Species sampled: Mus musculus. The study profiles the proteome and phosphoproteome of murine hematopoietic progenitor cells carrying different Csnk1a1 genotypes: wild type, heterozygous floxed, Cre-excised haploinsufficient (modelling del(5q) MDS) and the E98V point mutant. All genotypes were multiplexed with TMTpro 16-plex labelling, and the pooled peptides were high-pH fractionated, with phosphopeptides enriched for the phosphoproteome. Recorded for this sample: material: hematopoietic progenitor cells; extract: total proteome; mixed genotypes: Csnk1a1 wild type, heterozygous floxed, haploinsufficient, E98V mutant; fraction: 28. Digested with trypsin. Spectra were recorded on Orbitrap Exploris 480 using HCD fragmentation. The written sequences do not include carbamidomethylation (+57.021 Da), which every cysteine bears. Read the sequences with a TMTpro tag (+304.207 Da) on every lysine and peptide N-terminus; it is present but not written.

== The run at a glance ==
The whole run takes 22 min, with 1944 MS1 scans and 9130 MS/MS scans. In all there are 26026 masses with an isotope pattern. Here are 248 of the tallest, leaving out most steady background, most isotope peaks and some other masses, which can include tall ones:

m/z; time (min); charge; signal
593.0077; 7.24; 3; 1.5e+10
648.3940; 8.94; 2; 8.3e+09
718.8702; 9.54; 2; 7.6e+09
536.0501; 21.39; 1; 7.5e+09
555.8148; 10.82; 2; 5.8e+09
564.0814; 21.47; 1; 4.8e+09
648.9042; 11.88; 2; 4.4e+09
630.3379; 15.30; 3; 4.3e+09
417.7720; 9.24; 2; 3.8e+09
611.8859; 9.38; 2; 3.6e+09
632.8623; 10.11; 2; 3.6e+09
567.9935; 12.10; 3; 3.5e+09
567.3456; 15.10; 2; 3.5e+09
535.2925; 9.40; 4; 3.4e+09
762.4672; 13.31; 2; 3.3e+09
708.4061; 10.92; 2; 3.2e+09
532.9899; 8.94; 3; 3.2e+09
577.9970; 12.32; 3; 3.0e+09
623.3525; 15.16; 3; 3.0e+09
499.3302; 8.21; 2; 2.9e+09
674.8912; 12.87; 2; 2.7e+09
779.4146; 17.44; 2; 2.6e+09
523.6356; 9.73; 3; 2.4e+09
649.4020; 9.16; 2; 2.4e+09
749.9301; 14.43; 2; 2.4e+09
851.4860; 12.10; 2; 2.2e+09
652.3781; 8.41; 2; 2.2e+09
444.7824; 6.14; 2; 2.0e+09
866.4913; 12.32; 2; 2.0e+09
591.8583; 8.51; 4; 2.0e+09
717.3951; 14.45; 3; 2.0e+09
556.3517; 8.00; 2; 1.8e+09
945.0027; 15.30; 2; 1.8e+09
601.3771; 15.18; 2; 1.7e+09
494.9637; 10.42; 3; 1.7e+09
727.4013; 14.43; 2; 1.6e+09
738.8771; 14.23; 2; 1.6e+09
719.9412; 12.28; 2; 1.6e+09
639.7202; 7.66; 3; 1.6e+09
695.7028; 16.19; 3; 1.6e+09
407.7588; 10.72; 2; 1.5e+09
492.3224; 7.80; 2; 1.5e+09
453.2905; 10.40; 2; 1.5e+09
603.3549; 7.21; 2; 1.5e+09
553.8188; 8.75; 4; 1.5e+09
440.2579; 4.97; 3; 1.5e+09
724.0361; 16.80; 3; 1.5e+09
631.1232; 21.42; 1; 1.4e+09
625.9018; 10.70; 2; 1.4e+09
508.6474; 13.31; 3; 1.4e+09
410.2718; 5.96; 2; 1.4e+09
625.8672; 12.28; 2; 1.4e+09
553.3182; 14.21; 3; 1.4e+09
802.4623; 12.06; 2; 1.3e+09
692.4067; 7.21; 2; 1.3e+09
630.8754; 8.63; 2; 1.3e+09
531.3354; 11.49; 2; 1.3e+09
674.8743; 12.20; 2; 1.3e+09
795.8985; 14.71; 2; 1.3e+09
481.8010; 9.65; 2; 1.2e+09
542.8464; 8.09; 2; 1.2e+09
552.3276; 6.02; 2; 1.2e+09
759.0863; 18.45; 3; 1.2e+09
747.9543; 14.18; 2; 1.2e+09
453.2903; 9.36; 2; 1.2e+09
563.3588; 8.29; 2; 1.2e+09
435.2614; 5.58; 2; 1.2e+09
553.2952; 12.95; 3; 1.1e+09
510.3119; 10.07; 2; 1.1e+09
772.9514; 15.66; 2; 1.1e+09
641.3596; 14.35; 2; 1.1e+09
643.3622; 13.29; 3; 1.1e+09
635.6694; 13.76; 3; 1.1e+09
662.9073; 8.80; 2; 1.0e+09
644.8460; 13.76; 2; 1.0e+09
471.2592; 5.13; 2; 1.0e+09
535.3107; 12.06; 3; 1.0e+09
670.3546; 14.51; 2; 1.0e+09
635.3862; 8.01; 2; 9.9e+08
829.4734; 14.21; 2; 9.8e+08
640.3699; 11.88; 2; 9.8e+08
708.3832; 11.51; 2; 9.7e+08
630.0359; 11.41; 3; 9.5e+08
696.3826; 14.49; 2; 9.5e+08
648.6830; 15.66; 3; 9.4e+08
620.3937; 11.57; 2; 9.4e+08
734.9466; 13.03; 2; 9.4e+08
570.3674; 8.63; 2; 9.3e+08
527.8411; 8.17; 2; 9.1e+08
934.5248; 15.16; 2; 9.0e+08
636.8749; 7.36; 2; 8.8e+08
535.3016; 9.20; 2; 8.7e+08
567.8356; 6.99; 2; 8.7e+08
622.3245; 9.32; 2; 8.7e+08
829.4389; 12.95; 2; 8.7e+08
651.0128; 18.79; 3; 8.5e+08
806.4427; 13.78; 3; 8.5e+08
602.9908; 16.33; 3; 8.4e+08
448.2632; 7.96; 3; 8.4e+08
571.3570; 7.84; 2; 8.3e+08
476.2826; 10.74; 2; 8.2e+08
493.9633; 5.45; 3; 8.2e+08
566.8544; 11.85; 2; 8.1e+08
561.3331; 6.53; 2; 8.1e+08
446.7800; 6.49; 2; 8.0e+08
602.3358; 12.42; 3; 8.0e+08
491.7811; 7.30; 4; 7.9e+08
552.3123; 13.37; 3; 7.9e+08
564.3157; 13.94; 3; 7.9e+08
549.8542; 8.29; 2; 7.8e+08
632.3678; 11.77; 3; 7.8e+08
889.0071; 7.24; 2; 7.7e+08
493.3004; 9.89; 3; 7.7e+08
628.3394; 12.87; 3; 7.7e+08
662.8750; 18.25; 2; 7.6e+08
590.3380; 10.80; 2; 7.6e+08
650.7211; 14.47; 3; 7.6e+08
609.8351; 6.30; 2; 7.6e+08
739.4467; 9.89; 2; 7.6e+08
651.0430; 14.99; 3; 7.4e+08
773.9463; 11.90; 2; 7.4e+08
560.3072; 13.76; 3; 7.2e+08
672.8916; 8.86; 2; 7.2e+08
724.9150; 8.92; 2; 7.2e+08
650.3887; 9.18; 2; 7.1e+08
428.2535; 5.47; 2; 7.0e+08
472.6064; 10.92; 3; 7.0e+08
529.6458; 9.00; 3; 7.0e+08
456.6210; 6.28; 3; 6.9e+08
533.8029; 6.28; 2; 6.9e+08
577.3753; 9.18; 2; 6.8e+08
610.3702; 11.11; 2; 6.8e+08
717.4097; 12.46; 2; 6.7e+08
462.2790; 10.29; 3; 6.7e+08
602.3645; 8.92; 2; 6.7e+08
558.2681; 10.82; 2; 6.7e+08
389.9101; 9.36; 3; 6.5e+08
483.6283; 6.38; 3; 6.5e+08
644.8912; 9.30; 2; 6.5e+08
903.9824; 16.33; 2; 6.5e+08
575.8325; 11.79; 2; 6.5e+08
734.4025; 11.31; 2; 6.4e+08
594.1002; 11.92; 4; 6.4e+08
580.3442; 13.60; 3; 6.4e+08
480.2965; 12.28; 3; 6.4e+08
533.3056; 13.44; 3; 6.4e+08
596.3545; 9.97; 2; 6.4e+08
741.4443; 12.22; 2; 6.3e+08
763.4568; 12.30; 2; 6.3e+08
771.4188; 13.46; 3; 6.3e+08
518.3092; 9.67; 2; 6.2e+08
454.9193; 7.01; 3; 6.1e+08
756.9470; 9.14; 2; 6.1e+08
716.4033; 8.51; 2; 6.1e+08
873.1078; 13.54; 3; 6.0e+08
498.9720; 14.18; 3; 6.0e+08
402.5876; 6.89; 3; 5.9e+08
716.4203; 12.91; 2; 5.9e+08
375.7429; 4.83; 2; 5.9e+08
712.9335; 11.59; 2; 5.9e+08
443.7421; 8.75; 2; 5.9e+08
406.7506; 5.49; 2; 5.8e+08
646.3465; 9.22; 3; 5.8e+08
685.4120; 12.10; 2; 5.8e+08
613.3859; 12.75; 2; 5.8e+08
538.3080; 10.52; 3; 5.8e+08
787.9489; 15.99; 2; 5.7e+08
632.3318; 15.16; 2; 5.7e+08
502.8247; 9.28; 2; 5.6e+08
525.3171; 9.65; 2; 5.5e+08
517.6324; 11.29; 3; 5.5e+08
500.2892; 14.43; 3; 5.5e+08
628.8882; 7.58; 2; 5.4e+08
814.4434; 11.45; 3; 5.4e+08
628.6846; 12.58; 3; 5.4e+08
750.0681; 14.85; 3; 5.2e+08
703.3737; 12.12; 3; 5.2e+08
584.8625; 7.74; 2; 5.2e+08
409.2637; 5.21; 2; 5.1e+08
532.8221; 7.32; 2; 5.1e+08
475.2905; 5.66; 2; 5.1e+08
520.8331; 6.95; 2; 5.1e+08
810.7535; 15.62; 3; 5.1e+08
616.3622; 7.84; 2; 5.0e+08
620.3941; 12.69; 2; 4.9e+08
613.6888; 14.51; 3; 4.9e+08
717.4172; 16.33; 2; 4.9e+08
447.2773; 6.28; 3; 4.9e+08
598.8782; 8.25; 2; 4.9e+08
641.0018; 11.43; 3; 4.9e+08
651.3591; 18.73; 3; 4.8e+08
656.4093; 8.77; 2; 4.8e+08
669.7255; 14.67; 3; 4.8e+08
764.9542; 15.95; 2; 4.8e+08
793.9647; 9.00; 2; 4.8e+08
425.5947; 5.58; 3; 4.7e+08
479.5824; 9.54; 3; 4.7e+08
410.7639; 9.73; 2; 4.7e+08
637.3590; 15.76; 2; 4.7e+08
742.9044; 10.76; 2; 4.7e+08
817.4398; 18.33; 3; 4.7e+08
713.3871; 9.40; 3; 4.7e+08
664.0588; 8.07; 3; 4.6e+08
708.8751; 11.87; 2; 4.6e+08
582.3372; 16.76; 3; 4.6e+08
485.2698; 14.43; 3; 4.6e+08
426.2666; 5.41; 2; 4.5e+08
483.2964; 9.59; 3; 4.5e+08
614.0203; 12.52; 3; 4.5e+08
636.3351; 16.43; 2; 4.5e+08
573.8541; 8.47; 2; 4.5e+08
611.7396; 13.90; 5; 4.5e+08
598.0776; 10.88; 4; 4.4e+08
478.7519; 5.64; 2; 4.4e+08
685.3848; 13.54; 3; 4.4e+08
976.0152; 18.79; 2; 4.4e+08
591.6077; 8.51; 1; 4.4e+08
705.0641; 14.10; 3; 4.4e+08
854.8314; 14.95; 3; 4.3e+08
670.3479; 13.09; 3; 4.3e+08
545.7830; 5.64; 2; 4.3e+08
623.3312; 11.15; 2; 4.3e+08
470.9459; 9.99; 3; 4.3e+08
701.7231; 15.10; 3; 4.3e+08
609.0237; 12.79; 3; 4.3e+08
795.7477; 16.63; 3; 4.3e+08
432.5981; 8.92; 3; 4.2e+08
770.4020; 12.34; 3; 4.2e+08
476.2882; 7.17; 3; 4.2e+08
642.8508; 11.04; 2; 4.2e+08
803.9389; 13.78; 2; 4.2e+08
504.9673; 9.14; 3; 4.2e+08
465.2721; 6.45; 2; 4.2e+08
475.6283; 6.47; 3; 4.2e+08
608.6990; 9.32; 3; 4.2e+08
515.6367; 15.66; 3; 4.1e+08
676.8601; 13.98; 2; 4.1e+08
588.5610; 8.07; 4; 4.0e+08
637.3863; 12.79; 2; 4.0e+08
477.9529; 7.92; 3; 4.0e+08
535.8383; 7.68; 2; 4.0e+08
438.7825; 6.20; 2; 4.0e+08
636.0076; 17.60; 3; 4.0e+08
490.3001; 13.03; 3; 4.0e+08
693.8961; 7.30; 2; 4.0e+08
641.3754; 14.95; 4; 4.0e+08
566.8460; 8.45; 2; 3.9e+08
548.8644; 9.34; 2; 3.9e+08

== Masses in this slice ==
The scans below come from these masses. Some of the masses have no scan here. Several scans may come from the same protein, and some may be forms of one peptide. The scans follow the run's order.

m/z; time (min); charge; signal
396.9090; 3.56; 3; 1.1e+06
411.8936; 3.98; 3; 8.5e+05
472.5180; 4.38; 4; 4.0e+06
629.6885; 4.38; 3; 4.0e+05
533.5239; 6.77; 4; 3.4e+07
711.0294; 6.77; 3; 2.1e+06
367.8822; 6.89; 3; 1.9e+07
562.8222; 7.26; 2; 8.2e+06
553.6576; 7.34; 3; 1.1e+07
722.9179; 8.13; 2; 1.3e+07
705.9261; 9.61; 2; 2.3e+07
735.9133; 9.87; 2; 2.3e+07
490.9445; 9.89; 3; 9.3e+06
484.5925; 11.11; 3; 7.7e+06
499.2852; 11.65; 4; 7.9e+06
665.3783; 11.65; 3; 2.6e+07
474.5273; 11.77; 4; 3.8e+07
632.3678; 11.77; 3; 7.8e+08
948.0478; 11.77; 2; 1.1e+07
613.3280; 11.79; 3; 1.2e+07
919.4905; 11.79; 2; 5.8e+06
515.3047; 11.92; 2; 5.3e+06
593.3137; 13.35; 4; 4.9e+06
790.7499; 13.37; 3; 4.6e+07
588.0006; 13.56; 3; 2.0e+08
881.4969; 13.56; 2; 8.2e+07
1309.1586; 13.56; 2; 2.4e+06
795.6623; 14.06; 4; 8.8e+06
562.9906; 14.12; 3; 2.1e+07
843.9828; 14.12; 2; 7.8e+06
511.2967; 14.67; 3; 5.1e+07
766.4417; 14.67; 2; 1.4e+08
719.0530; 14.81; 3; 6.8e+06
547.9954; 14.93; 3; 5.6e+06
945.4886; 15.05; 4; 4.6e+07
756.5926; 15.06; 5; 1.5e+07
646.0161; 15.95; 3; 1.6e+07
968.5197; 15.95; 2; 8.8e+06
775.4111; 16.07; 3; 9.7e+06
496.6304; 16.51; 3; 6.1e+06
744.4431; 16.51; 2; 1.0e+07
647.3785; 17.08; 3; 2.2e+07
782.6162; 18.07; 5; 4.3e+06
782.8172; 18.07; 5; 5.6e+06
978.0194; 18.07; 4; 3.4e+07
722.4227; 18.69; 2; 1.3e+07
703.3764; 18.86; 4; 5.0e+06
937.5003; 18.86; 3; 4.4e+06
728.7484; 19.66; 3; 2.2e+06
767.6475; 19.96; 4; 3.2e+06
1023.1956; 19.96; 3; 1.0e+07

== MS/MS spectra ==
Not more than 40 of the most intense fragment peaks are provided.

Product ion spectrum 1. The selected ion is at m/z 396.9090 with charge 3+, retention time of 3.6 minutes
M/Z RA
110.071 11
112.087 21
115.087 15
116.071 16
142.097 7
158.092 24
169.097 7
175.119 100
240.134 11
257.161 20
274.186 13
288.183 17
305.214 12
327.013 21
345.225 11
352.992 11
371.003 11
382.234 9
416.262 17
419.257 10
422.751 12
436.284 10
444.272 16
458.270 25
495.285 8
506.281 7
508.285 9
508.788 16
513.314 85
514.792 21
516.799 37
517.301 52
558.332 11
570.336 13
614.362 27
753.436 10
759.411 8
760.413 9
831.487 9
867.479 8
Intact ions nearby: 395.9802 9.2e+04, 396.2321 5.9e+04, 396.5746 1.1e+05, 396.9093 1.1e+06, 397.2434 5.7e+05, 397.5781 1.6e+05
Best hit: NRTPAAVR (prob. 0.99)
Marked peaks:
175.119	y1
513.314	y5
614.362	y6
458.270	b6^2
158.092	y1-NH3
112.087	Imm-R-NH3
257.161	y5^2
416.262	y4
288.183	b2^2
274.186	y2
305.214	cleaved tag
422.751	b5^2
345.225	y3
240.134	internal PAA
558.332	b2-NH3
419.257	b1
753.436	y7-NH3
169.097	internal PA

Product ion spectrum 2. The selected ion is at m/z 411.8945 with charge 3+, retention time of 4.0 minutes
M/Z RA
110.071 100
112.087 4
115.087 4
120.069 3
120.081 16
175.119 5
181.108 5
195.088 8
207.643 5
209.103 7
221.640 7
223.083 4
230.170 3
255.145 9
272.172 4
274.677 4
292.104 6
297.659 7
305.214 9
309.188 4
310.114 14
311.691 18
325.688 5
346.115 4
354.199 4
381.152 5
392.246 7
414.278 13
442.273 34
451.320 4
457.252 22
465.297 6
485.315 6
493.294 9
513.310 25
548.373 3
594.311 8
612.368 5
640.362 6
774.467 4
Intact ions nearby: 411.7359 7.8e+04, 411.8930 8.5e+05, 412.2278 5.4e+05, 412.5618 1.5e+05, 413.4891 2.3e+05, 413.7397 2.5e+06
Best hit: STFHGQPR (prob. 0.99)
Marked peaks:
110.071	Imm-H
457.252	y4
120.081	Imm-F
255.145	y2-NH3
493.294	b2
305.214	cleaved tag
594.311	y5
195.088	internal HG
392.246	b1
297.659	y5^2
465.297	a2
640.362	b3
175.119	y1
612.368	a3
272.172	y2
112.087	Imm-R-NH3

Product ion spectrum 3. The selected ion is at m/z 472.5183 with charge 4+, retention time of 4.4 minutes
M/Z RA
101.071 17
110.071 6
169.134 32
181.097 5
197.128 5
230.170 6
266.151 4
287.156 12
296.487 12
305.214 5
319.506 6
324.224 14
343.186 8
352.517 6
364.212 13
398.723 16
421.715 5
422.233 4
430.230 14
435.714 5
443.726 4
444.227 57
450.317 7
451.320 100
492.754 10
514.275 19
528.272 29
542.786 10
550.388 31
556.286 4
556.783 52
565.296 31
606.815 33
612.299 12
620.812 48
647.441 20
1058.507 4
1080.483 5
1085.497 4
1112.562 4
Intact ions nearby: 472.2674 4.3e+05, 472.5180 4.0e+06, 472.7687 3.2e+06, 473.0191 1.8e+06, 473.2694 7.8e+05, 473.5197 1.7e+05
Best hit: REHCPAGQPVK (prob. 0.99)
Marked peaks:
451.320	y1
444.227	b4^2
556.783	b7^2
620.812	b8^2
169.134	internal PV-CO
550.388	y2
528.272	b6^2
647.441	y3
101.071	Imm-Q
324.224	y3^2
364.212	b3^2
612.299	b8-NH3^2
296.487	b4^3
492.754	b5^2
110.071	Imm-H
352.517	b6^3
305.214	cleaved tag
435.714	b4-NH3^2
197.128	internal PV
1112.562	b7

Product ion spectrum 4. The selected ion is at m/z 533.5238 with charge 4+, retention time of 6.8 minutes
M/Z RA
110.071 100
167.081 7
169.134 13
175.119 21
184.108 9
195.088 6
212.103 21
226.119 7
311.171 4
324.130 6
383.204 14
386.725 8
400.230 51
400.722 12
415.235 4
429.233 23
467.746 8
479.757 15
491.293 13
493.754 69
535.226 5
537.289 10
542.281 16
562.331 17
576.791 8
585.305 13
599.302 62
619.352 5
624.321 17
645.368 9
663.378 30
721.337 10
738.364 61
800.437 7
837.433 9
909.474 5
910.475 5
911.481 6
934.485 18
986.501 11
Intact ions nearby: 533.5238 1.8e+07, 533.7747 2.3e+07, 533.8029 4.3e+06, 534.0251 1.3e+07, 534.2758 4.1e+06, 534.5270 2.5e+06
Best hit: WATHGEPNPVNSHPQR (prob. 0.99)
Marked peaks:
110.071	Imm-H
493.754	b6^2
599.302	b8^2
738.364	y6
400.230	y3
663.378	b3
429.233	b5^2
175.119	y1
212.103	internal PN
934.485	y8
624.321	y5
562.331	b2
542.281	b7^2
383.204	y3-NH3
491.293	b1
400.722	b4^2
986.501	b6
721.337	y6-NH3
537.289	y4
837.433	y7
645.368	b3-H2O
184.108	internal PN-CO
467.746	y8^2
800.437	b4
226.119	internal PQ
195.088	internal HG
324.130	internal HGE
311.171	internal NPV

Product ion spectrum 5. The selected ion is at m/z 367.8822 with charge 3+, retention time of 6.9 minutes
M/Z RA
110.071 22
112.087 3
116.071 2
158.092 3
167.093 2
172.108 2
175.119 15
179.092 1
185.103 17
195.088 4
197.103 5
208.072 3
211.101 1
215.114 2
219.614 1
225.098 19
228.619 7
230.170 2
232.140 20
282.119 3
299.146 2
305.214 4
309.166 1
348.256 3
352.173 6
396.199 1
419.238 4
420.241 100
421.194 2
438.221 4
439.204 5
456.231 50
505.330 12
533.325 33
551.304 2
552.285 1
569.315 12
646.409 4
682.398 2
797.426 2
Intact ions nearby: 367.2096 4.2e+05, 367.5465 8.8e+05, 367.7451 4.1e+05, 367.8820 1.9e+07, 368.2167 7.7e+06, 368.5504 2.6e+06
Best hit: DILSHGR (prob. 0.99)
Marked peaks:
420.241	b1
456.231	y4
533.325	b2
110.071	Imm-H
232.140	y2
225.098	internal SH
185.103	y3^2
175.119	y1
569.315	y5
505.330	a2
228.619	y4^2
352.173	y3-NH3
439.204	y4-NH3
197.103	internal SH-CO
438.221	y4-H2O
305.214	cleaved tag
646.409	b3
195.088	internal HG
158.092	y1-NH3
112.087	Imm-R-NH3
282.119	internal SHG
682.398	y6
215.114	y2-NH3
551.304	y5-H2O
167.093	internal HG-CO
219.614	y4-H2O^2
552.285	y5-NH3

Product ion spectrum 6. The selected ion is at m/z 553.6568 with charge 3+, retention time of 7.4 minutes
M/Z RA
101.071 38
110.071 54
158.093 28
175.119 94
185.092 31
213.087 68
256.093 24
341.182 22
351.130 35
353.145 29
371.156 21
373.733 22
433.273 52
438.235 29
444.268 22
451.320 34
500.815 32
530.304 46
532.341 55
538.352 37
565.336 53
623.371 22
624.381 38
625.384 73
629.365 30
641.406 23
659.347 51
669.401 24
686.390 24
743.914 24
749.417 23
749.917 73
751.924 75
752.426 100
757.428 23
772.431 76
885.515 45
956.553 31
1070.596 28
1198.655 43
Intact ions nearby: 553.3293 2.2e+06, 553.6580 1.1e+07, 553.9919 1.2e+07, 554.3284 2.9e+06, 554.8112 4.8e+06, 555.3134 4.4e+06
Best hit: RQNALLEQQVR (prob. 0.99)
Marked peaks:
175.119	y1
772.431	y6
565.336	b7^2
659.347	y5
530.304	y4
885.515	y7
1198.655	y10
101.071	Imm-Q
500.815	b6^2
956.553	y8
629.365	b8^2
1070.596	y9
158.093	y1-NH3
686.390	b3-NH3
757.428	b4-NH3
444.268	b5^2

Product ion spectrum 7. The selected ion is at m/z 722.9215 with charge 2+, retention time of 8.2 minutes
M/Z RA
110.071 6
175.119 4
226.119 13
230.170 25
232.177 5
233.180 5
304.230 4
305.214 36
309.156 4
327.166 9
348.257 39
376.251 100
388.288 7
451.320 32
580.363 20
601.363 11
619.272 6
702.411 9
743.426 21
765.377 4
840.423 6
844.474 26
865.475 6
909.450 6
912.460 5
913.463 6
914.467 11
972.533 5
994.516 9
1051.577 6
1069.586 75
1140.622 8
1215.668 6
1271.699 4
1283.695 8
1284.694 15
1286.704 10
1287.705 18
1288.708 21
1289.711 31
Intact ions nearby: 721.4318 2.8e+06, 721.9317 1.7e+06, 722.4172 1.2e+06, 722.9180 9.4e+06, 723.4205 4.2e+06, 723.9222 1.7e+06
Best hit: APQTYEK (prob. 0.95)
Marked peaks:
376.251	b1
1069.586	y6
348.257	a1
305.214	cleaved tag
451.320	y1
844.474	y4
743.426	y3
580.363	y2
226.119	internal PQ
601.363	b3
994.516	b6
327.166	internal PQT
702.411	b4
1051.577	y6-H2O
619.272	internal PQTYE
865.475	b5
972.533	y5
309.156	internal PQT-H2O

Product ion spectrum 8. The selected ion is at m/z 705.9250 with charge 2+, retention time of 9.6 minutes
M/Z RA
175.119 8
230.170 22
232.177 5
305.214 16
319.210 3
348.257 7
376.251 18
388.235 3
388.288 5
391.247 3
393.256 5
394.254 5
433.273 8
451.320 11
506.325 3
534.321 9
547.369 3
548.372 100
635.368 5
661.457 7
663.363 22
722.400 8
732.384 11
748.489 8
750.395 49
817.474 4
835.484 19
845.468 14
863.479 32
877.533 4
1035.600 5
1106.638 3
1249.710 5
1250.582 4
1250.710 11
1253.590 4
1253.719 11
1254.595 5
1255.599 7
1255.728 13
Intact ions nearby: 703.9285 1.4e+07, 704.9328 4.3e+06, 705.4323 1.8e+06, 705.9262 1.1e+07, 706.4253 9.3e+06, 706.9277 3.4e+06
Best hit: DATASLPK (prob. 0.65); or ADTASLPK (prob. 0.30)
Marked peaks under the best match:
548.372	y2
750.395	b5
863.479	b6
663.363	b4
835.484	a6
305.214	cleaved tag
845.468	b6-H2O
732.384	b5-H2O
451.320	y1
748.489	y4
722.400	a5
661.457	y3
635.368	a4

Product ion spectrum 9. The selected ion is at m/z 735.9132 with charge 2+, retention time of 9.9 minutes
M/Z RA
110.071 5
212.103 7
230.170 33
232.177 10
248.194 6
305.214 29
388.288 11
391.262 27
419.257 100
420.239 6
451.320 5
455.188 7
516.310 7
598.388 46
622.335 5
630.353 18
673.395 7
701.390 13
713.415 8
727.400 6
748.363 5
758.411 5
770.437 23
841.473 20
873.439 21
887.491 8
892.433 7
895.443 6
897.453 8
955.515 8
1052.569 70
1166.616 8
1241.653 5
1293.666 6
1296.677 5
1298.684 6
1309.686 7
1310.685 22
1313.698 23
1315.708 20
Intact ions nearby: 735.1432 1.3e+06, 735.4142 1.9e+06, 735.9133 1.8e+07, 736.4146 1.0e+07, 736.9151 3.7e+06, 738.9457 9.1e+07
Best hit: NPNAGDKF (prob. 0.99)
Marked peaks:
419.257	b1
1052.569	y7
598.388	y2
305.214	cleaved tag
391.262	a1
770.437	y4
873.439	b6
841.473	y5
630.353	b3
701.390	b4
713.415	y3
887.491	internal PNAGDK
955.515	y6
455.188	internal PNAGD
212.103	internal PN
673.395	a4
516.310	b2
727.400	prec-NH3^2
758.411	b5

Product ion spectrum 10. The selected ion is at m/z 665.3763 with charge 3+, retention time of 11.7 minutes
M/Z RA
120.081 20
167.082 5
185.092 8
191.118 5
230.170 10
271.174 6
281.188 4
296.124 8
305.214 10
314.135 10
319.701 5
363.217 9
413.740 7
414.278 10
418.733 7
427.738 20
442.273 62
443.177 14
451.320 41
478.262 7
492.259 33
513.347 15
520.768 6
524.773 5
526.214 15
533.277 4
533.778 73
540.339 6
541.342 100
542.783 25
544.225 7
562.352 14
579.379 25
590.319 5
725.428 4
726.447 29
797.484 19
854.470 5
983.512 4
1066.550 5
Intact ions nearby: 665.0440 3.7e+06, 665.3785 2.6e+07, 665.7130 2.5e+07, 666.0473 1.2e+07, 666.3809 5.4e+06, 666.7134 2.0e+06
Best hit: HVPSEETLAFQK (prob. 0.99)
Marked peaks:
541.342	b2
533.778	b7-H2O^2
442.273	b1
451.320	y1
492.259	b6^2
726.447	y3
542.783	b7^2
579.379	y2
427.738	b5^2
120.081	Imm-F
797.484	y4
513.347	a2
443.177	internal PSEE
562.352	y2-NH3
314.135	internal PSE
305.214	cleaved tag
414.278	a1
363.217	b4^2
296.124	internal PSE-H2O
185.092	internal PS
418.733	b5-H2O^2
544.225	internal PSEET
271.174	b2^2
854.470	b5
590.319	b8-H2O^2
319.701	b3^2
1066.550	b7-H2O
167.082	internal PS-H2O
725.428	b4
983.512	b6

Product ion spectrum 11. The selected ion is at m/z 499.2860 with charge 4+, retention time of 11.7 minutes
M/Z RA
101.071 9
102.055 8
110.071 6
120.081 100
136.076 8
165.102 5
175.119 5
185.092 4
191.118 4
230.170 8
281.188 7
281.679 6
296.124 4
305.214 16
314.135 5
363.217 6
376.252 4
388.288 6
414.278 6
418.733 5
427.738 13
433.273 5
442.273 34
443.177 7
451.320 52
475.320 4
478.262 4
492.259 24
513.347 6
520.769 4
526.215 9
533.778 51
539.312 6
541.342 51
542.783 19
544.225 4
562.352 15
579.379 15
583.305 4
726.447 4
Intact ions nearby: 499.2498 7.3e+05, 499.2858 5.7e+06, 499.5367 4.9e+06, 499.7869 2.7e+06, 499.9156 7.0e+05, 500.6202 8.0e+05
Same neutral mass as scan 10, at another charge and at about the same time. Recurring here: scan 10's b2, b4^2, b5^2, b6^2, b7^2, y1, y2 and y3.
Best hit: HVPSEETLAFQK (prob. 0.99)
Marked peaks:
120.081	Imm-F
451.320	y1
533.778	b7-H2O^2
541.342	b2
442.273	b1
492.259	b6^2
542.783	b7^2
305.214	cleaved tag
562.352	y2-NH3
579.379	y2
427.738	b5^2
101.071	Imm-Q
102.055	Imm-E
443.177	internal PSEE
110.071	Imm-H
513.347	a2
281.679	y2-NH3^2
414.278	a1
363.217	b4^2
314.135	internal PSE
418.733	b5-H2O^2
296.124	internal PSE-H2O
185.092	internal PS
544.225	internal PSEET
726.447	y3

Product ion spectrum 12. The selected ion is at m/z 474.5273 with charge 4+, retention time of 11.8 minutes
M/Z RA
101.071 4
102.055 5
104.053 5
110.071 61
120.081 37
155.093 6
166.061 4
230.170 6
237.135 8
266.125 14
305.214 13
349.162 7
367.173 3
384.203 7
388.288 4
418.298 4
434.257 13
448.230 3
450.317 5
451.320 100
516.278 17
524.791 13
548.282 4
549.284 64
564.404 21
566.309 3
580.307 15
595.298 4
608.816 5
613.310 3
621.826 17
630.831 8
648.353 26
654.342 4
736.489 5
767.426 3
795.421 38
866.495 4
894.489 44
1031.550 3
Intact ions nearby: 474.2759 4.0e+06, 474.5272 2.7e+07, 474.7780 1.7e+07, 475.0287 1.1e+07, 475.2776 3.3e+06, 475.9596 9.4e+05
Best hit: EDVFVHQTAIK (prob. 0.99)
Marked peaks:
451.320	y1
549.284	b2
110.071	Imm-H
894.489	b5
795.421	b4
120.081	Imm-F
648.353	b3
564.404	y2
621.826	b8-H2O^2
516.278	b6^2
580.307	b7^2
266.125	internal HQ
305.214	cleaved tag
434.257	b1
630.831	b8^2
237.135	internal VH
349.162	internal HQT-H2O
384.203	internal FVH
736.489	y4
102.055	Imm-E
866.495	a5
101.071	Imm-Q
767.426	a4
367.173	internal HQT
1031.550	b6

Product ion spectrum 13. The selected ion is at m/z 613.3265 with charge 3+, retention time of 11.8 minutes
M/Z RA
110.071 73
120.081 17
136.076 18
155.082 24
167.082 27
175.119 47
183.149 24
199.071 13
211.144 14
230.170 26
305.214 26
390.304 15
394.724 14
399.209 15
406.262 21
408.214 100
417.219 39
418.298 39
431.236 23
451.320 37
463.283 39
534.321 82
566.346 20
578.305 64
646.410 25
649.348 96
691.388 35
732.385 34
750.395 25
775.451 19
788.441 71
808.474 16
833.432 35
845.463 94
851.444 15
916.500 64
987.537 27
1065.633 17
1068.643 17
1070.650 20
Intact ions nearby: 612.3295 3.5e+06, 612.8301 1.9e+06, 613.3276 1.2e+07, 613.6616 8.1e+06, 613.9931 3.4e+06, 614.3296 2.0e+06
Best hit: TGADTTAAGPLFQQR (prob. 0.99)
Marked peaks:
649.348	b4
845.463	y7
534.321	b3
788.441	y6
916.500	y8
578.305	y4
175.119	y1
463.283	b2
691.388	y5
833.432	b6-H2O
732.385	b5-H2O
987.537	y9
305.214	cleaved tag
750.395	b5
183.149	internal PL-CO
155.082	internal GP
431.236	y3
406.262	b1
120.081	Imm-F
851.444	b6
394.724	y6^2
211.144	internal PL

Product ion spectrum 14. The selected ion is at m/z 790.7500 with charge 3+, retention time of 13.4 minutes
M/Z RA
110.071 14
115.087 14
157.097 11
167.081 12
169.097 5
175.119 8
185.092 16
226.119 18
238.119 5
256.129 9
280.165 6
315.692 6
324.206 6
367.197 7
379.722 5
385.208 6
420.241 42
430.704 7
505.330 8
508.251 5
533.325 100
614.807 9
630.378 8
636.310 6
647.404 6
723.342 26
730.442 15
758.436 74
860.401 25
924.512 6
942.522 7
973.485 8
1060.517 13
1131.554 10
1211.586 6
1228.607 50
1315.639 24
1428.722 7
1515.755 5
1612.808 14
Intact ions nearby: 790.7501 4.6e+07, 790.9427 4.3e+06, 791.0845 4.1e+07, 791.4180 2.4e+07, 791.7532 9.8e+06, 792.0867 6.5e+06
Best hit: DLPQPSLSPASLHSQGFER (prob. 0.99)
Marked peaks:
533.325	b2
758.436	b4
1228.607	y11
420.241	b1
723.342	y6
860.401	y7
1315.639	y12
226.119	y3^2
185.092	internal PS
730.442	a4
1612.808	y15
110.071	Imm-H
1060.517	y9
167.081	internal PS-H2O
157.097	internal PS-CO
1131.554	y10
256.129	internal SPA
614.807	y11^2
505.330	a2
630.378	b3
973.485	y8
175.119	y1
942.522	b6
430.704	y7^2
1428.722	y13
385.208	internal PSLS
924.512	b6-H2O
636.310	y5
1211.586	y11-NH3
1515.755	y14
238.119	internal SPA-H2O
508.251	y4
169.097	internal PA

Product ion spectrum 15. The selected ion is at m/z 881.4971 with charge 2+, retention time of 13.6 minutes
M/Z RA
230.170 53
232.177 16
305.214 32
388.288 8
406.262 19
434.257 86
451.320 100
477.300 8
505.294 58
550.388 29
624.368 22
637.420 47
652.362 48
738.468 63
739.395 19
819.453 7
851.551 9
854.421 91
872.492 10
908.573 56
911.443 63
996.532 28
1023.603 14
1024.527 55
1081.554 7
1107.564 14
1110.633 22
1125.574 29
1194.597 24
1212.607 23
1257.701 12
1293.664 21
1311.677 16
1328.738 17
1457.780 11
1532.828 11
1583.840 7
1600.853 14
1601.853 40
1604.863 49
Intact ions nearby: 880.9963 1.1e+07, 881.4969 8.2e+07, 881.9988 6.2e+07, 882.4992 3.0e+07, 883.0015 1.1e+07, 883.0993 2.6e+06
Best hit: EAFSDGITSVK (prob. 0.99)
Marked peaks:
451.320	y1
854.421	b5
434.257	b1
911.443	b6
738.468	y4
505.294	b2
908.573	y6
1024.527	b7
652.362	b3
637.420	y3
305.214	cleaved tag
550.388	y2
1125.574	b8
996.532	a7
1194.597	b9-H2O
1212.607	b9
624.368	a3
1110.633	y8
1293.664	b10-H2O
406.262	a1
739.395	b4
1328.738	y10
1311.677	b10
1107.564	b8-H2O
1023.603	y7
1257.701	y9
872.492	prec-H2O^2
851.551	y5
477.300	a2

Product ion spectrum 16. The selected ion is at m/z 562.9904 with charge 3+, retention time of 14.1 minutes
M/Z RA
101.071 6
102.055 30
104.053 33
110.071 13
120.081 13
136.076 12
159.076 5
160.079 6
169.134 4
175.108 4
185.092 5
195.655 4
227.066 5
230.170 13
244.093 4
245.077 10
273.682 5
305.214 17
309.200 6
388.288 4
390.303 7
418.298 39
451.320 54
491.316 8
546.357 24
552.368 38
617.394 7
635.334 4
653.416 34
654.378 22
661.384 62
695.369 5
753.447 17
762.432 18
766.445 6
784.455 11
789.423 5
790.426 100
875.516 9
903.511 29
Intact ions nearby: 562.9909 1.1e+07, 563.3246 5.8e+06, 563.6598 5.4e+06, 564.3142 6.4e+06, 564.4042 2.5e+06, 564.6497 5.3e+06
Best hit: LQDELMTTK (prob. 0.99)
Marked peaks:
790.426	b4
661.384	b3
451.320	y1
418.298	b1
552.368	y2
653.416	y3
104.053	Imm-M
102.055	Imm-E
903.511	b5
546.357	b2
762.432	a4
305.214	cleaved tag
784.455	y4
245.077	internal DE
875.516	a5
390.303	a1
101.071	Imm-Q
766.445	y4-H2O
227.066	internal DE-H2O
635.334	y8^2
244.093	internal QD

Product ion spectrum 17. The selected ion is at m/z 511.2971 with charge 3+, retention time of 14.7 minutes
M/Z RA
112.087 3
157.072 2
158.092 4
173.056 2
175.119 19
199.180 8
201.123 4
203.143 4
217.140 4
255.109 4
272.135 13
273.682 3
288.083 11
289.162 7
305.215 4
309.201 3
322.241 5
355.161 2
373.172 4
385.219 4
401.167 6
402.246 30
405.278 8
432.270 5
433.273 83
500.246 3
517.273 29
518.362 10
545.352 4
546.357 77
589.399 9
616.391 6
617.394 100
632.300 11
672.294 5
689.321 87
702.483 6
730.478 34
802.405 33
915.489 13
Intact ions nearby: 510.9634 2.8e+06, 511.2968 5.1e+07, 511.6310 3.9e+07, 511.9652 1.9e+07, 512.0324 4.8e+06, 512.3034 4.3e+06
Best hit: QLALIGDDINR (prob. 0.99)
Marked peaks:
617.394	b3
689.321	y6
433.273	b1
546.357	b2
730.478	b4
802.405	y7
402.246	y3
517.273	y4
175.119	y1
272.135	y2-NH3
915.489	y8
632.300	y5
288.083	internal GDD
518.362	a2
589.399	a3
405.278	a1
289.162	y2
702.483	a4
401.167	internal IGDD
672.294	y6-NH3
305.215	cleaved tag
158.092	y1-NH3
385.219	y3-NH3
112.087	Imm-R-NH3
500.246	y4-NH3
173.056	internal GD

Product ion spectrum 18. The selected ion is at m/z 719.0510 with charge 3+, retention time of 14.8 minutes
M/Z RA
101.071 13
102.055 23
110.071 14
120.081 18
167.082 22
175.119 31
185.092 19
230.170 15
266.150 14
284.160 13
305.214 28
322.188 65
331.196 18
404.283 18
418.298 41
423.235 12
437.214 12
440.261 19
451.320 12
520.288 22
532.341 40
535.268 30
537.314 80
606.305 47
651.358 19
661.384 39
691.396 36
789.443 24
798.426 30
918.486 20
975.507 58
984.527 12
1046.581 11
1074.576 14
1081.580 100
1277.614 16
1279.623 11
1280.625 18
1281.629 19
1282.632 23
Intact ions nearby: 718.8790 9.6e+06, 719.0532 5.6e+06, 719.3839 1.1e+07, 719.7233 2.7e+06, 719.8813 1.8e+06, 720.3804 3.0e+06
Best hit: no reliable match

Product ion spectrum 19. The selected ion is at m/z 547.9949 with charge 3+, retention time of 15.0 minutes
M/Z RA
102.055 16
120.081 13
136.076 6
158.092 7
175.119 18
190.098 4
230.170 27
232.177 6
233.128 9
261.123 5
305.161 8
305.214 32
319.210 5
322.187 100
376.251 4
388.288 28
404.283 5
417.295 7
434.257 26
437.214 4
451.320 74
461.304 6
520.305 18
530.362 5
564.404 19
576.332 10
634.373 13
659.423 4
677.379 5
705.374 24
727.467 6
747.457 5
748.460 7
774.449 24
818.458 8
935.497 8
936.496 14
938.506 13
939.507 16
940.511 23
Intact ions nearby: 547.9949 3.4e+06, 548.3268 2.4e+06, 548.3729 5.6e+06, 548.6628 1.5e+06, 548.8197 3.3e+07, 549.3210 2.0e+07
Best hit: AAEELPYLK (prob. 0.99)
Marked peaks:
451.320	y1
305.214	cleaved tag
705.374	b4
564.404	y2
102.055	Imm-E
576.332	b3
818.458	b5
727.467	y3
136.076	Imm-Y
677.379	a4
376.251	b1

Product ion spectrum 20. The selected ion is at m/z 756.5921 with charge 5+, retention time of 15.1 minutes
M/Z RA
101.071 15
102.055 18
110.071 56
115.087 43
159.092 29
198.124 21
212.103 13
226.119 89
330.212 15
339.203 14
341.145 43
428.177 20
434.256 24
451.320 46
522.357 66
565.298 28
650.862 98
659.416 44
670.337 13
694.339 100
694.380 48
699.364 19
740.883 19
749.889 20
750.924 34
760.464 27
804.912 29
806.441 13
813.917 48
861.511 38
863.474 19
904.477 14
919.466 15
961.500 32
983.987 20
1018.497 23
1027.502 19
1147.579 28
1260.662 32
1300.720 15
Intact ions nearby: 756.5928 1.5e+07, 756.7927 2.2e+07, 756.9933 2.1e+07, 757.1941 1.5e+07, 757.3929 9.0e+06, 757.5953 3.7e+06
Best hit: EMEPLGWIHTQPNESPQLSPQDVTTHAK (prob. 0.99)
Marked peaks:
694.339	b3
650.862	y9^2
226.119	internal QP
522.357	y2
110.071	Imm-H
813.917	b11^2
694.380	y10^2
451.320	y1
659.416	y3
341.145	internal PNE
861.511	y5
750.924	y11^2
961.500	b6
1260.662	b8
804.912	b11-H2O^2
159.092	Imm-W
1147.579	b7
565.298	b2
760.464	y4
434.256	b1
1018.497	b15-H2O^2
198.124	internal QP-CO
983.987	b14^2
428.177	internal PNES
749.889	b10^2
699.364	b9^2
863.474	y13^2
1027.502	b15^2
740.883	b10-H2O^2
102.055	Imm-E
330.212	y3^2
101.071	Imm-Q
1300.720	y9
919.466	b13^2
339.203	internal PQL
904.477	b5
212.103	internal PN
806.441	y12-NH3^2

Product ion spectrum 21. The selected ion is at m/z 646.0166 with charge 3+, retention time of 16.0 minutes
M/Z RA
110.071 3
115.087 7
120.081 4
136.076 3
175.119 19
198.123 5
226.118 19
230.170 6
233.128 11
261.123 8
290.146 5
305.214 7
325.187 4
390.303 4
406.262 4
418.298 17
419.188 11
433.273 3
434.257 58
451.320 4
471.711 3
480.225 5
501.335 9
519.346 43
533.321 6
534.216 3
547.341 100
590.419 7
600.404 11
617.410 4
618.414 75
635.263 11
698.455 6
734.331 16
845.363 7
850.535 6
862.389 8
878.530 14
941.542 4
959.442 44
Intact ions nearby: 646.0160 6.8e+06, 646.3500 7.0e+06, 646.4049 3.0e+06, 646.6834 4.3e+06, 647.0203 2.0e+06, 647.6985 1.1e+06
Best hit: LTVPYVPQVTDEDR (prob. 0.99)
Marked peaks:
618.414	b3
959.442	y8
519.346	b2
226.118	internal PQ
175.119	y1
418.298	b1
734.331	y6
878.530	b5
233.128	internal PY-CO
635.263	y5
419.188	y3
600.404	b3-H2O
501.335	b2-H2O
862.389	y7
261.123	internal PY
590.419	a3
305.214	cleaved tag
845.363	y7-NH3
850.535	a5
480.225	y8^2
290.146	y2
198.123	internal PQ-CO
390.303	a1
325.187	internal VPQ
136.076	Imm-Y
534.216	y4
471.711	y8-NH3^2

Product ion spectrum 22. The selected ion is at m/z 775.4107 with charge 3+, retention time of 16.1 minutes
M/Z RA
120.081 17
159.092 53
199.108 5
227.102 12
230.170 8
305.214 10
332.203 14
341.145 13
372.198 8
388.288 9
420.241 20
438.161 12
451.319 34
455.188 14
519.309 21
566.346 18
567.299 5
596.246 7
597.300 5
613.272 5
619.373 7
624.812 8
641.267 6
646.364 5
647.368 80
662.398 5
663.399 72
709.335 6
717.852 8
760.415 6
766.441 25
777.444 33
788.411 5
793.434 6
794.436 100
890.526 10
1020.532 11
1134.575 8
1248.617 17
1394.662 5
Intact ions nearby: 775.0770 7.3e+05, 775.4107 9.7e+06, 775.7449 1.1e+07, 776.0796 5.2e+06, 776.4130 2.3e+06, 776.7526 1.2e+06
Best hit: DVQFPENNWINPDK (prob. 0.99)
Marked peaks:
794.436	b4
647.368	b3
663.399	y3
159.092	Imm-W
451.319	y1
777.444	y4
766.441	a4
519.309	b2
420.241	b1
566.346	y2
1248.617	b8
120.081	Imm-F
455.188	internal PENN
332.203	y3^2
341.145	internal PEN
227.102	internal PE
1020.532	b6
305.214	cleaved tag
890.526	y5
1134.575	b7
619.373	a3
760.415	y4-NH3
641.267	internal PENNW
199.108	internal PE-CO

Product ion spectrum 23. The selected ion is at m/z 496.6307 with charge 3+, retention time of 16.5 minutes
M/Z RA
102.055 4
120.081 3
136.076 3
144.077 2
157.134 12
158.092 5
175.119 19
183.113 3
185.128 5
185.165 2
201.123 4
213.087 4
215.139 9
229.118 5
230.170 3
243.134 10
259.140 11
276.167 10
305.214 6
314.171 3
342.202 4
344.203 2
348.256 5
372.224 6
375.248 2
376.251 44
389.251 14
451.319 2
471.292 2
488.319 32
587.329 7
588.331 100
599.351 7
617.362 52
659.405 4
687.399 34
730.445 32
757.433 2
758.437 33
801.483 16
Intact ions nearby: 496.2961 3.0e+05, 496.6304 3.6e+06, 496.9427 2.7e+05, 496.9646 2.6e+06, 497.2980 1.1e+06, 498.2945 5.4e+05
Best hit: APDVAIEVLTR (prob. 0.99)
Marked peaks:
588.331	b3
617.362	y5
376.251	b1
687.399	b4
758.437	b5
730.445	y6
488.319	y4
175.119	y1
801.483	y7
389.251	y3
157.134	internal AI-CO
259.140	y2-NH3
243.134	internal IE
276.167	y2
215.139	internal LT
599.351	y5-H2O
372.224	y3-NH3
305.214	cleaved tag
348.256	a1
229.118	internal EV
185.128	internal AI
158.092	y1-NH3
201.123	internal EV-CO
659.405	a4
342.202	internal IEV
102.055	Imm-E
213.087	internal PD
314.171	internal AIE
471.292	y4-NH3

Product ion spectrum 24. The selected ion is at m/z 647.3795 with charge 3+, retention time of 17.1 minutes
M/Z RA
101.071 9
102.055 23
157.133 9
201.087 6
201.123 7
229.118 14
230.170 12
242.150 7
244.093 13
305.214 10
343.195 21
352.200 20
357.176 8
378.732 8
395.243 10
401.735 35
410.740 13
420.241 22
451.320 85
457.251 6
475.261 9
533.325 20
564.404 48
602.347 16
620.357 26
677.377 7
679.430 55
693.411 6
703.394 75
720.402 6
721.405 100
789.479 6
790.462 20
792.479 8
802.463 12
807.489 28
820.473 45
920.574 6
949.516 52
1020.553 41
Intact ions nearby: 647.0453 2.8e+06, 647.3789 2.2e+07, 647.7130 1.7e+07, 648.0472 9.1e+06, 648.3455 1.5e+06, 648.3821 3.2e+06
Best hit: DLSTVEALQNLK selected as M+1 (prob. 0.90)
Marked peaks:
721.405	b4
451.320	y1
703.394	b4-H2O
949.516	b6
564.404	y2
820.473	b5
1020.553	b7
620.357	b3
102.055	Imm-E
420.241	b1
533.325	b2
602.347	b3-H2O
229.118	internal VE
802.463	b5-H2O
305.214	cleaved tag
395.243	y4-NH3^2
101.071	Imm-Q
792.479	a5
201.123	internal LS
242.150	internal LQ
201.087	internal EA
789.479	y4-NH3
693.411	a4

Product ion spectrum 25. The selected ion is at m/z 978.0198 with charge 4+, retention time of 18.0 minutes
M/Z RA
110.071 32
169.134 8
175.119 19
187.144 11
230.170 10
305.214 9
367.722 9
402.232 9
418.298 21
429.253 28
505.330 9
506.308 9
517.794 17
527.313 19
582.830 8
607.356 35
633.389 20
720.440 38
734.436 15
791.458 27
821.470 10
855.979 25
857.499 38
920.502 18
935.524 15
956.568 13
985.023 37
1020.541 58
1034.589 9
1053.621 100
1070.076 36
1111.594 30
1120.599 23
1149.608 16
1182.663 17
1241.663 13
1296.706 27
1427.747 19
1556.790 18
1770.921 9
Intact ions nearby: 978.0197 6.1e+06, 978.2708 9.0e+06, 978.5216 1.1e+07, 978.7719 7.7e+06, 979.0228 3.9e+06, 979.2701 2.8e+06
Best hit: LSQTSNVDKEEEAVTIEMNEPVHLTFALR (prob. 0.99)
Marked peaks:
1053.621	y9
1020.541	b13^2
857.499	y7
720.440	y6
985.023	b12^2
1070.076	b14^2
607.356	y5
110.071	Imm-H
1111.594	b15-H2O^2
429.253	y7^2
1296.706	y11
791.458	b9^2
855.979	b10^2
1120.599	b15^2
418.298	b1
633.389	b3
1427.747	y12
175.119	y1
527.313	y9^2
920.502	b11^2
1556.790	y13
1182.663	y10
1149.608	b8
734.436	b4
956.568	y8
1241.663	b17^2
821.470	b5
506.308	y4
1034.589	b7
305.214	cleaved tag
505.330	b2
1770.921	y15
582.830	y10-H2O^2

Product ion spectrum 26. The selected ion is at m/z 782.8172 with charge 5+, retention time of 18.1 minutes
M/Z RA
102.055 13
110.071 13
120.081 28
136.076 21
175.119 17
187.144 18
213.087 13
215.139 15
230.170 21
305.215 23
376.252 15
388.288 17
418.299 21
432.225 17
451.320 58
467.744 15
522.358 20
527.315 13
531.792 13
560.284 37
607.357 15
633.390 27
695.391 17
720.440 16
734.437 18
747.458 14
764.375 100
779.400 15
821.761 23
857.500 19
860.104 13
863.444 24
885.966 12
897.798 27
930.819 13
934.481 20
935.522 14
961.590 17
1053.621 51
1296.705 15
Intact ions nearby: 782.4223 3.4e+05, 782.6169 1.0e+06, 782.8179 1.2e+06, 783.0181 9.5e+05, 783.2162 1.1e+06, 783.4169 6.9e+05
Best hit: LSQTSNVDKEEEAVTIEMNEPVHLTFALR selected as M+1 (prob. 0.90)
Marked peaks:
1053.621	y9
120.081	Imm-F
633.390	b3
305.215	cleaved tag
418.299	b1
857.500	y7
734.437	b4
695.391	internal PVHLTF
175.119	y1
720.440	y6
607.357	y5
1296.705	y11
102.055	Imm-E
110.071	Imm-H
527.315	y9^2
885.966	y15^2

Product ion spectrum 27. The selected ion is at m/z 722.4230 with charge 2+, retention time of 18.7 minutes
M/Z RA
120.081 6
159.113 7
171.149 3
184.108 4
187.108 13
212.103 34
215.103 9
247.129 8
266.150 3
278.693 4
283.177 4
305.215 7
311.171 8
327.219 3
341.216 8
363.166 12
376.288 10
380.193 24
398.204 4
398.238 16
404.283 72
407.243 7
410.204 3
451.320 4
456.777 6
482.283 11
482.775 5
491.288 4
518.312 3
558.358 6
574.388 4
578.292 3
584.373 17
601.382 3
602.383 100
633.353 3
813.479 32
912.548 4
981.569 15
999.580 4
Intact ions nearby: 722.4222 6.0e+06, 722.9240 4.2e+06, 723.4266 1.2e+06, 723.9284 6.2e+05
Best hit: not identified

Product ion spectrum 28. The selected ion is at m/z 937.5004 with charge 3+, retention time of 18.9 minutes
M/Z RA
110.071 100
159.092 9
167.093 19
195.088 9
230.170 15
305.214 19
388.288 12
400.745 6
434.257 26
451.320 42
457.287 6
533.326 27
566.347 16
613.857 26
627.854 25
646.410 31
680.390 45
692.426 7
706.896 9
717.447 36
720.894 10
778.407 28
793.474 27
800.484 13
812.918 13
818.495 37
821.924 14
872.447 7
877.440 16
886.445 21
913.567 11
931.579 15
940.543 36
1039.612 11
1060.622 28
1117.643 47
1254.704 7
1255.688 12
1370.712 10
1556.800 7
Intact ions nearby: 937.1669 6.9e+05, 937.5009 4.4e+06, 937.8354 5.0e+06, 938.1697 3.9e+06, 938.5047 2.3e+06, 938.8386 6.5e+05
Best hit: EVLATLEGHWDSEVFINDK (prob. 0.99)
Marked peaks:
110.071	Imm-H
1117.643	b8
680.390	y3
451.320	y1
818.495	b5
717.447	b4
940.543	y5
646.410	b3
778.407	b11^2
1060.622	b7
533.326	b2
793.474	y4
434.257	b1
627.854	b9^2
886.445	b13^2
305.214	cleaved tag
167.093	internal GH-CO
566.347	y2
877.440	b13-H2O^2
931.579	b6
821.924	b12^2
800.484	b5-H2O
812.918	b12-H2O^2
1255.688	y8
1039.612	y6
913.567	b6-H2O
1370.712	y9
720.894	b10^2
195.088	internal GH
159.092	Imm-W
1254.704	b9
1556.800	y10

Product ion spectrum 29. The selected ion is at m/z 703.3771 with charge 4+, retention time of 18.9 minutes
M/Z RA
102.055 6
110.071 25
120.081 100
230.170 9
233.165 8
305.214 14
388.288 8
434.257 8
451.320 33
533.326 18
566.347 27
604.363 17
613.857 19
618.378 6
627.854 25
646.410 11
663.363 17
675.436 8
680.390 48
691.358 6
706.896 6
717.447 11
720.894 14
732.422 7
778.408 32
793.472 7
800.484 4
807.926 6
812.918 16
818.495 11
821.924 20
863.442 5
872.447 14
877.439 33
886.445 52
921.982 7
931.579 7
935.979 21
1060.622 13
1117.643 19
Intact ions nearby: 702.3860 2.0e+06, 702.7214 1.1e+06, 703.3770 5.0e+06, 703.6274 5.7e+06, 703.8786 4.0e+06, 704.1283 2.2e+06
Same neutral mass as scan 28, in a different charge state and at about the same time. Shared peaks include scan 28's b10^2, b11^2, b12^2, b13^2, y1, y2, y3 and y4.
Best hit: EVLATLEGHWDSEVFINDK (prob. 0.99)
Marked peaks:
120.081	Imm-F
886.445	b13^2
680.390	y3
451.320	y1
877.439	b13-H2O^2
778.408	b11^2
566.347	y2
627.854	b9^2
110.071	Imm-H
935.979	b14^2
821.924	b12^2
1117.643	b8
533.326	b2
663.363	y3-NH3
812.918	b12-H2O^2
305.214	cleaved tag
720.894	b10^2
1060.622	b7
818.495	b5
717.447	b4
646.410	b3
434.257	b1
793.472	y4
931.579	b6
102.055	Imm-E
800.484	b5-H2O

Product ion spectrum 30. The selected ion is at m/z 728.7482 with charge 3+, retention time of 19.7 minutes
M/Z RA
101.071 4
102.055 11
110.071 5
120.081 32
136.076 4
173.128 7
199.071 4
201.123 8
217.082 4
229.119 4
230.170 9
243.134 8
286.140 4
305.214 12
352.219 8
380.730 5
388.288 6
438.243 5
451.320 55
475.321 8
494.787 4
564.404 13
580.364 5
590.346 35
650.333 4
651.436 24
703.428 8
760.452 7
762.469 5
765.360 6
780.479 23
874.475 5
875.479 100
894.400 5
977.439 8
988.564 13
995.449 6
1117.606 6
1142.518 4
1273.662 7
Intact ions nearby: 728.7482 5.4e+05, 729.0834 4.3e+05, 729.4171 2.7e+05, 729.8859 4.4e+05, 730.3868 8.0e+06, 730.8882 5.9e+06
Best hit: GIDLGDIQ[Deamidated]SSIESIK (prob. 0.98)
Marked peaks:
875.479	b6
451.320	y1
590.346	b3
651.436	y3
780.479	y4
988.564	b7
564.404	y2
305.214	cleaved tag
102.055	Imm-E
243.134	internal IQ[Deamidated]
703.428	b4
475.321	b2
201.123	internal SI
173.128	internal SI-CO
760.452	b5
1273.662	b10-H2O
1117.606	b8
762.469	y4-H2O
229.119	internal ID
217.082	internal Q[Deamidated]S
199.071	internal Q[Deamidated]S-H2O
286.140	internal DLG

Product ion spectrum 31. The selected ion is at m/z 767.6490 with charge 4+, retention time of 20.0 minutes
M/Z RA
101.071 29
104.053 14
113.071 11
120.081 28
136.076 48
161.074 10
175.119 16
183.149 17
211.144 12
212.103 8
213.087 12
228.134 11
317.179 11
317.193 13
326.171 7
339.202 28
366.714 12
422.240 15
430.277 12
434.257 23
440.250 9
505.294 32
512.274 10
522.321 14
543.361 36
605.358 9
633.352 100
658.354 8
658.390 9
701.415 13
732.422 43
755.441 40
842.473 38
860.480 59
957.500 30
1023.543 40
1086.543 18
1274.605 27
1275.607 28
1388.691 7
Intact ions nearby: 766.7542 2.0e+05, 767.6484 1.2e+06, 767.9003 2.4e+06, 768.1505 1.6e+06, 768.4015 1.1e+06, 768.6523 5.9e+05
Best hit: EAQVQYPLQTFAIGMEDSPDLLAAR (prob. 0.99)
Marked peaks:
633.352	b3
860.480	b5
136.076	Imm-Y
732.422	b4
755.441	y7
1023.543	b6
842.473	y8
543.361	y5
505.294	b2
957.500	y9
101.071	Imm-Q
339.202	internal PLQ
120.081	Imm-F
1275.607	y12 M+1
1274.605	y12
434.257	b1
1086.543	y10
183.149	internal PL-CO
175.119	y1
104.053	Imm-M
317.193	y3
211.144	internal PL
213.087	internal PD
430.277	y4
228.134	internal QV
440.250	internal PLQT
605.358	a3
658.390	y6
658.354	internal PLQTFA
326.171	internal PDL

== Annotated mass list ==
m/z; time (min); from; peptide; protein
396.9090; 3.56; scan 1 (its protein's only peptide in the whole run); NRTPAAVR; Anp32b (rests on one peptide)
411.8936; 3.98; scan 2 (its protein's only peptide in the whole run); STFHGQPR; Mark3 (rests on one peptide)
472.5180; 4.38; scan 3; REHCPAGQPVK; Prpf8
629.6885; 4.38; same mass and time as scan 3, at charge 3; REHCPAGQPVK; Prpf8
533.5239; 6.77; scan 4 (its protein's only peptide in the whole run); WATHGEPNPVNSHPQR; Gfpt1 (rests on one peptide)
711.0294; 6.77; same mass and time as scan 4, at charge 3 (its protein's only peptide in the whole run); WATHGEPNPVNSHPQR; Gfpt1 (rests on one peptide)
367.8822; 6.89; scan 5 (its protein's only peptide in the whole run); DILSHGR; Chd7 (or a close relative) (rests on one peptide)
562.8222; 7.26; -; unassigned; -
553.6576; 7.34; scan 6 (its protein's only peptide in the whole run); RQNALLEQQVR; Max (rests on one peptide)
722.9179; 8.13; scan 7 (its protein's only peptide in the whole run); APQTYEK; Arid1b (rests on one peptide)
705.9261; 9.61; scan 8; DATASLPK (uncertain); Pcm1, if the peptide is right
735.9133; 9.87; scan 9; NPNAGDKF; Dnaja2
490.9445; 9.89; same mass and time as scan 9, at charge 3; NPNAGDKF; Dnaja2
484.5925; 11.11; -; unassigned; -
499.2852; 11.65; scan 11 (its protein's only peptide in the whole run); HVPSEETLAFQK; Pik3cg (rests on one peptide)
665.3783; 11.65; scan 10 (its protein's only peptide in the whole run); HVPSEETLAFQK; Pik3cg (rests on one peptide)
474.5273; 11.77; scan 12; EDVFVHQTAIK; Ybx1 (or a close relative)
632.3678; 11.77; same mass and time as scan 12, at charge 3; EDVFVHQTAIK; Ybx1 (or a close relative)
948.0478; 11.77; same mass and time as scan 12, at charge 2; EDVFVHQTAIK; Ybx1 (or a close relative)
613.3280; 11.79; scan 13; TGADTTAAGPLFQQR; Pqbp1
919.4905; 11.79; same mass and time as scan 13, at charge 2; TGADTTAAGPLFQQR; Pqbp1
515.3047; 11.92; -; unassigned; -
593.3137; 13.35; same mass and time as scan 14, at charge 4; DLPQPSLSPASLHSQGFER; Osbpl8
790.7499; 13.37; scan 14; DLPQPSLSPASLHSQGFER; Osbpl8
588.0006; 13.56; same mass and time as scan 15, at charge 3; EAFSDGITSVK; Asns
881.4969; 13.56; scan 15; EAFSDGITSVK; Asns
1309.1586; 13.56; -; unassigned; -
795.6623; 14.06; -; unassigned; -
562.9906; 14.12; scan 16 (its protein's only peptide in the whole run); LQDELMTTK; Ppp1r21 (rests on one peptide)
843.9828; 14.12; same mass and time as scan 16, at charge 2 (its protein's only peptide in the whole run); LQDELMTTK; Ppp1r21 (rests on one peptide)
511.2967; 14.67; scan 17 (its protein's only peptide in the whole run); QLALIGDDINR; Bak1 (rests on one peptide)
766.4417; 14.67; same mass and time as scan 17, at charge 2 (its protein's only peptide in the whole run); QLALIGDDINR; Bak1 (rests on one peptide)
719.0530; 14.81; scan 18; unassigned; -
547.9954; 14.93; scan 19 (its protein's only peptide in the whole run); AAEELPYLK; Pfkfb4 (rests on one peptide)
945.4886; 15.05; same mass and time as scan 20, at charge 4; EMEPLGWIHTQPNESPQLSPQDVTTHAK; Prpf8
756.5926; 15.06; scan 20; EMEPLGWIHTQPNESPQLSPQDVTTHAK; Prpf8
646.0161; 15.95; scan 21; LTVPYVPQVTDEDR; Efr3a
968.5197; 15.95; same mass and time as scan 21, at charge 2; LTVPYVPQVTDEDR; Efr3a
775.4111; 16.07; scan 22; DVQFPENNWINPDK; Dnaja2
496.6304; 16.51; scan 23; APDVAIEVLTR; Cux1
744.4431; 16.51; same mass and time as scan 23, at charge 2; APDVAIEVLTR; Cux1
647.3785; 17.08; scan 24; DLSTVEALQNLK selected as M+1; -
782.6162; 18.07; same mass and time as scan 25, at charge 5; LSQTSNVDKEEEAVTIEMNEPVHLTFALR; Pcna
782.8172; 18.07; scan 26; LSQTSNVDKEEEAVTIEMNEPVHLTFALR selected as M+1; Pcna
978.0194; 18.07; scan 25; LSQTSNVDKEEEAVTIEMNEPVHLTFALR; Pcna
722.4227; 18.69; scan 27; unassigned; -
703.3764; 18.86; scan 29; EVLATLEGHWDSEVFINDK; Osbpl8
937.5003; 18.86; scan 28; EVLATLEGHWDSEVFINDK; Osbpl8
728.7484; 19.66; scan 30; GIDLGDIQ[Deamidated]SSIESIK; Osbpl8
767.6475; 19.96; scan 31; EAQVQYPLQTFAIGMEDSPDLLAAR; Asns
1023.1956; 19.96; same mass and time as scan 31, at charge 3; EAQVQYPLQTFAIGMEDSPDLLAAR; Asns

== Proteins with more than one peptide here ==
- Scans 3 and 20: 2 peptides of Pre-mRNA-processing-splicing factor 8 (Prpf8, Q99PV0). These scans cover residues 432-442 and 2171-2198 of its 2335 residues.
- Scans 9 and 22: 2 peptides of DnaJ homolog subfamily A member 2 (Dnaja2, Q9QYJ0). These scans cover residues 40-47 and 334-347 of its 412 residues.
- Scans 14, 28, 29 and 30: 3 peptides of Oxysterol-binding protein-related protein 8 (Osbpl8, B9EJ86). These scans cover residues 58-76, 630-648 and 824-838 of its 889 residues.
- Scans 15 and 31: 2 peptides of Asparagine synthetase [glutamine-hydrolyzing] (Asns, Q61024). These scans cover residues 276-300 and 468-478 of its 561 residues.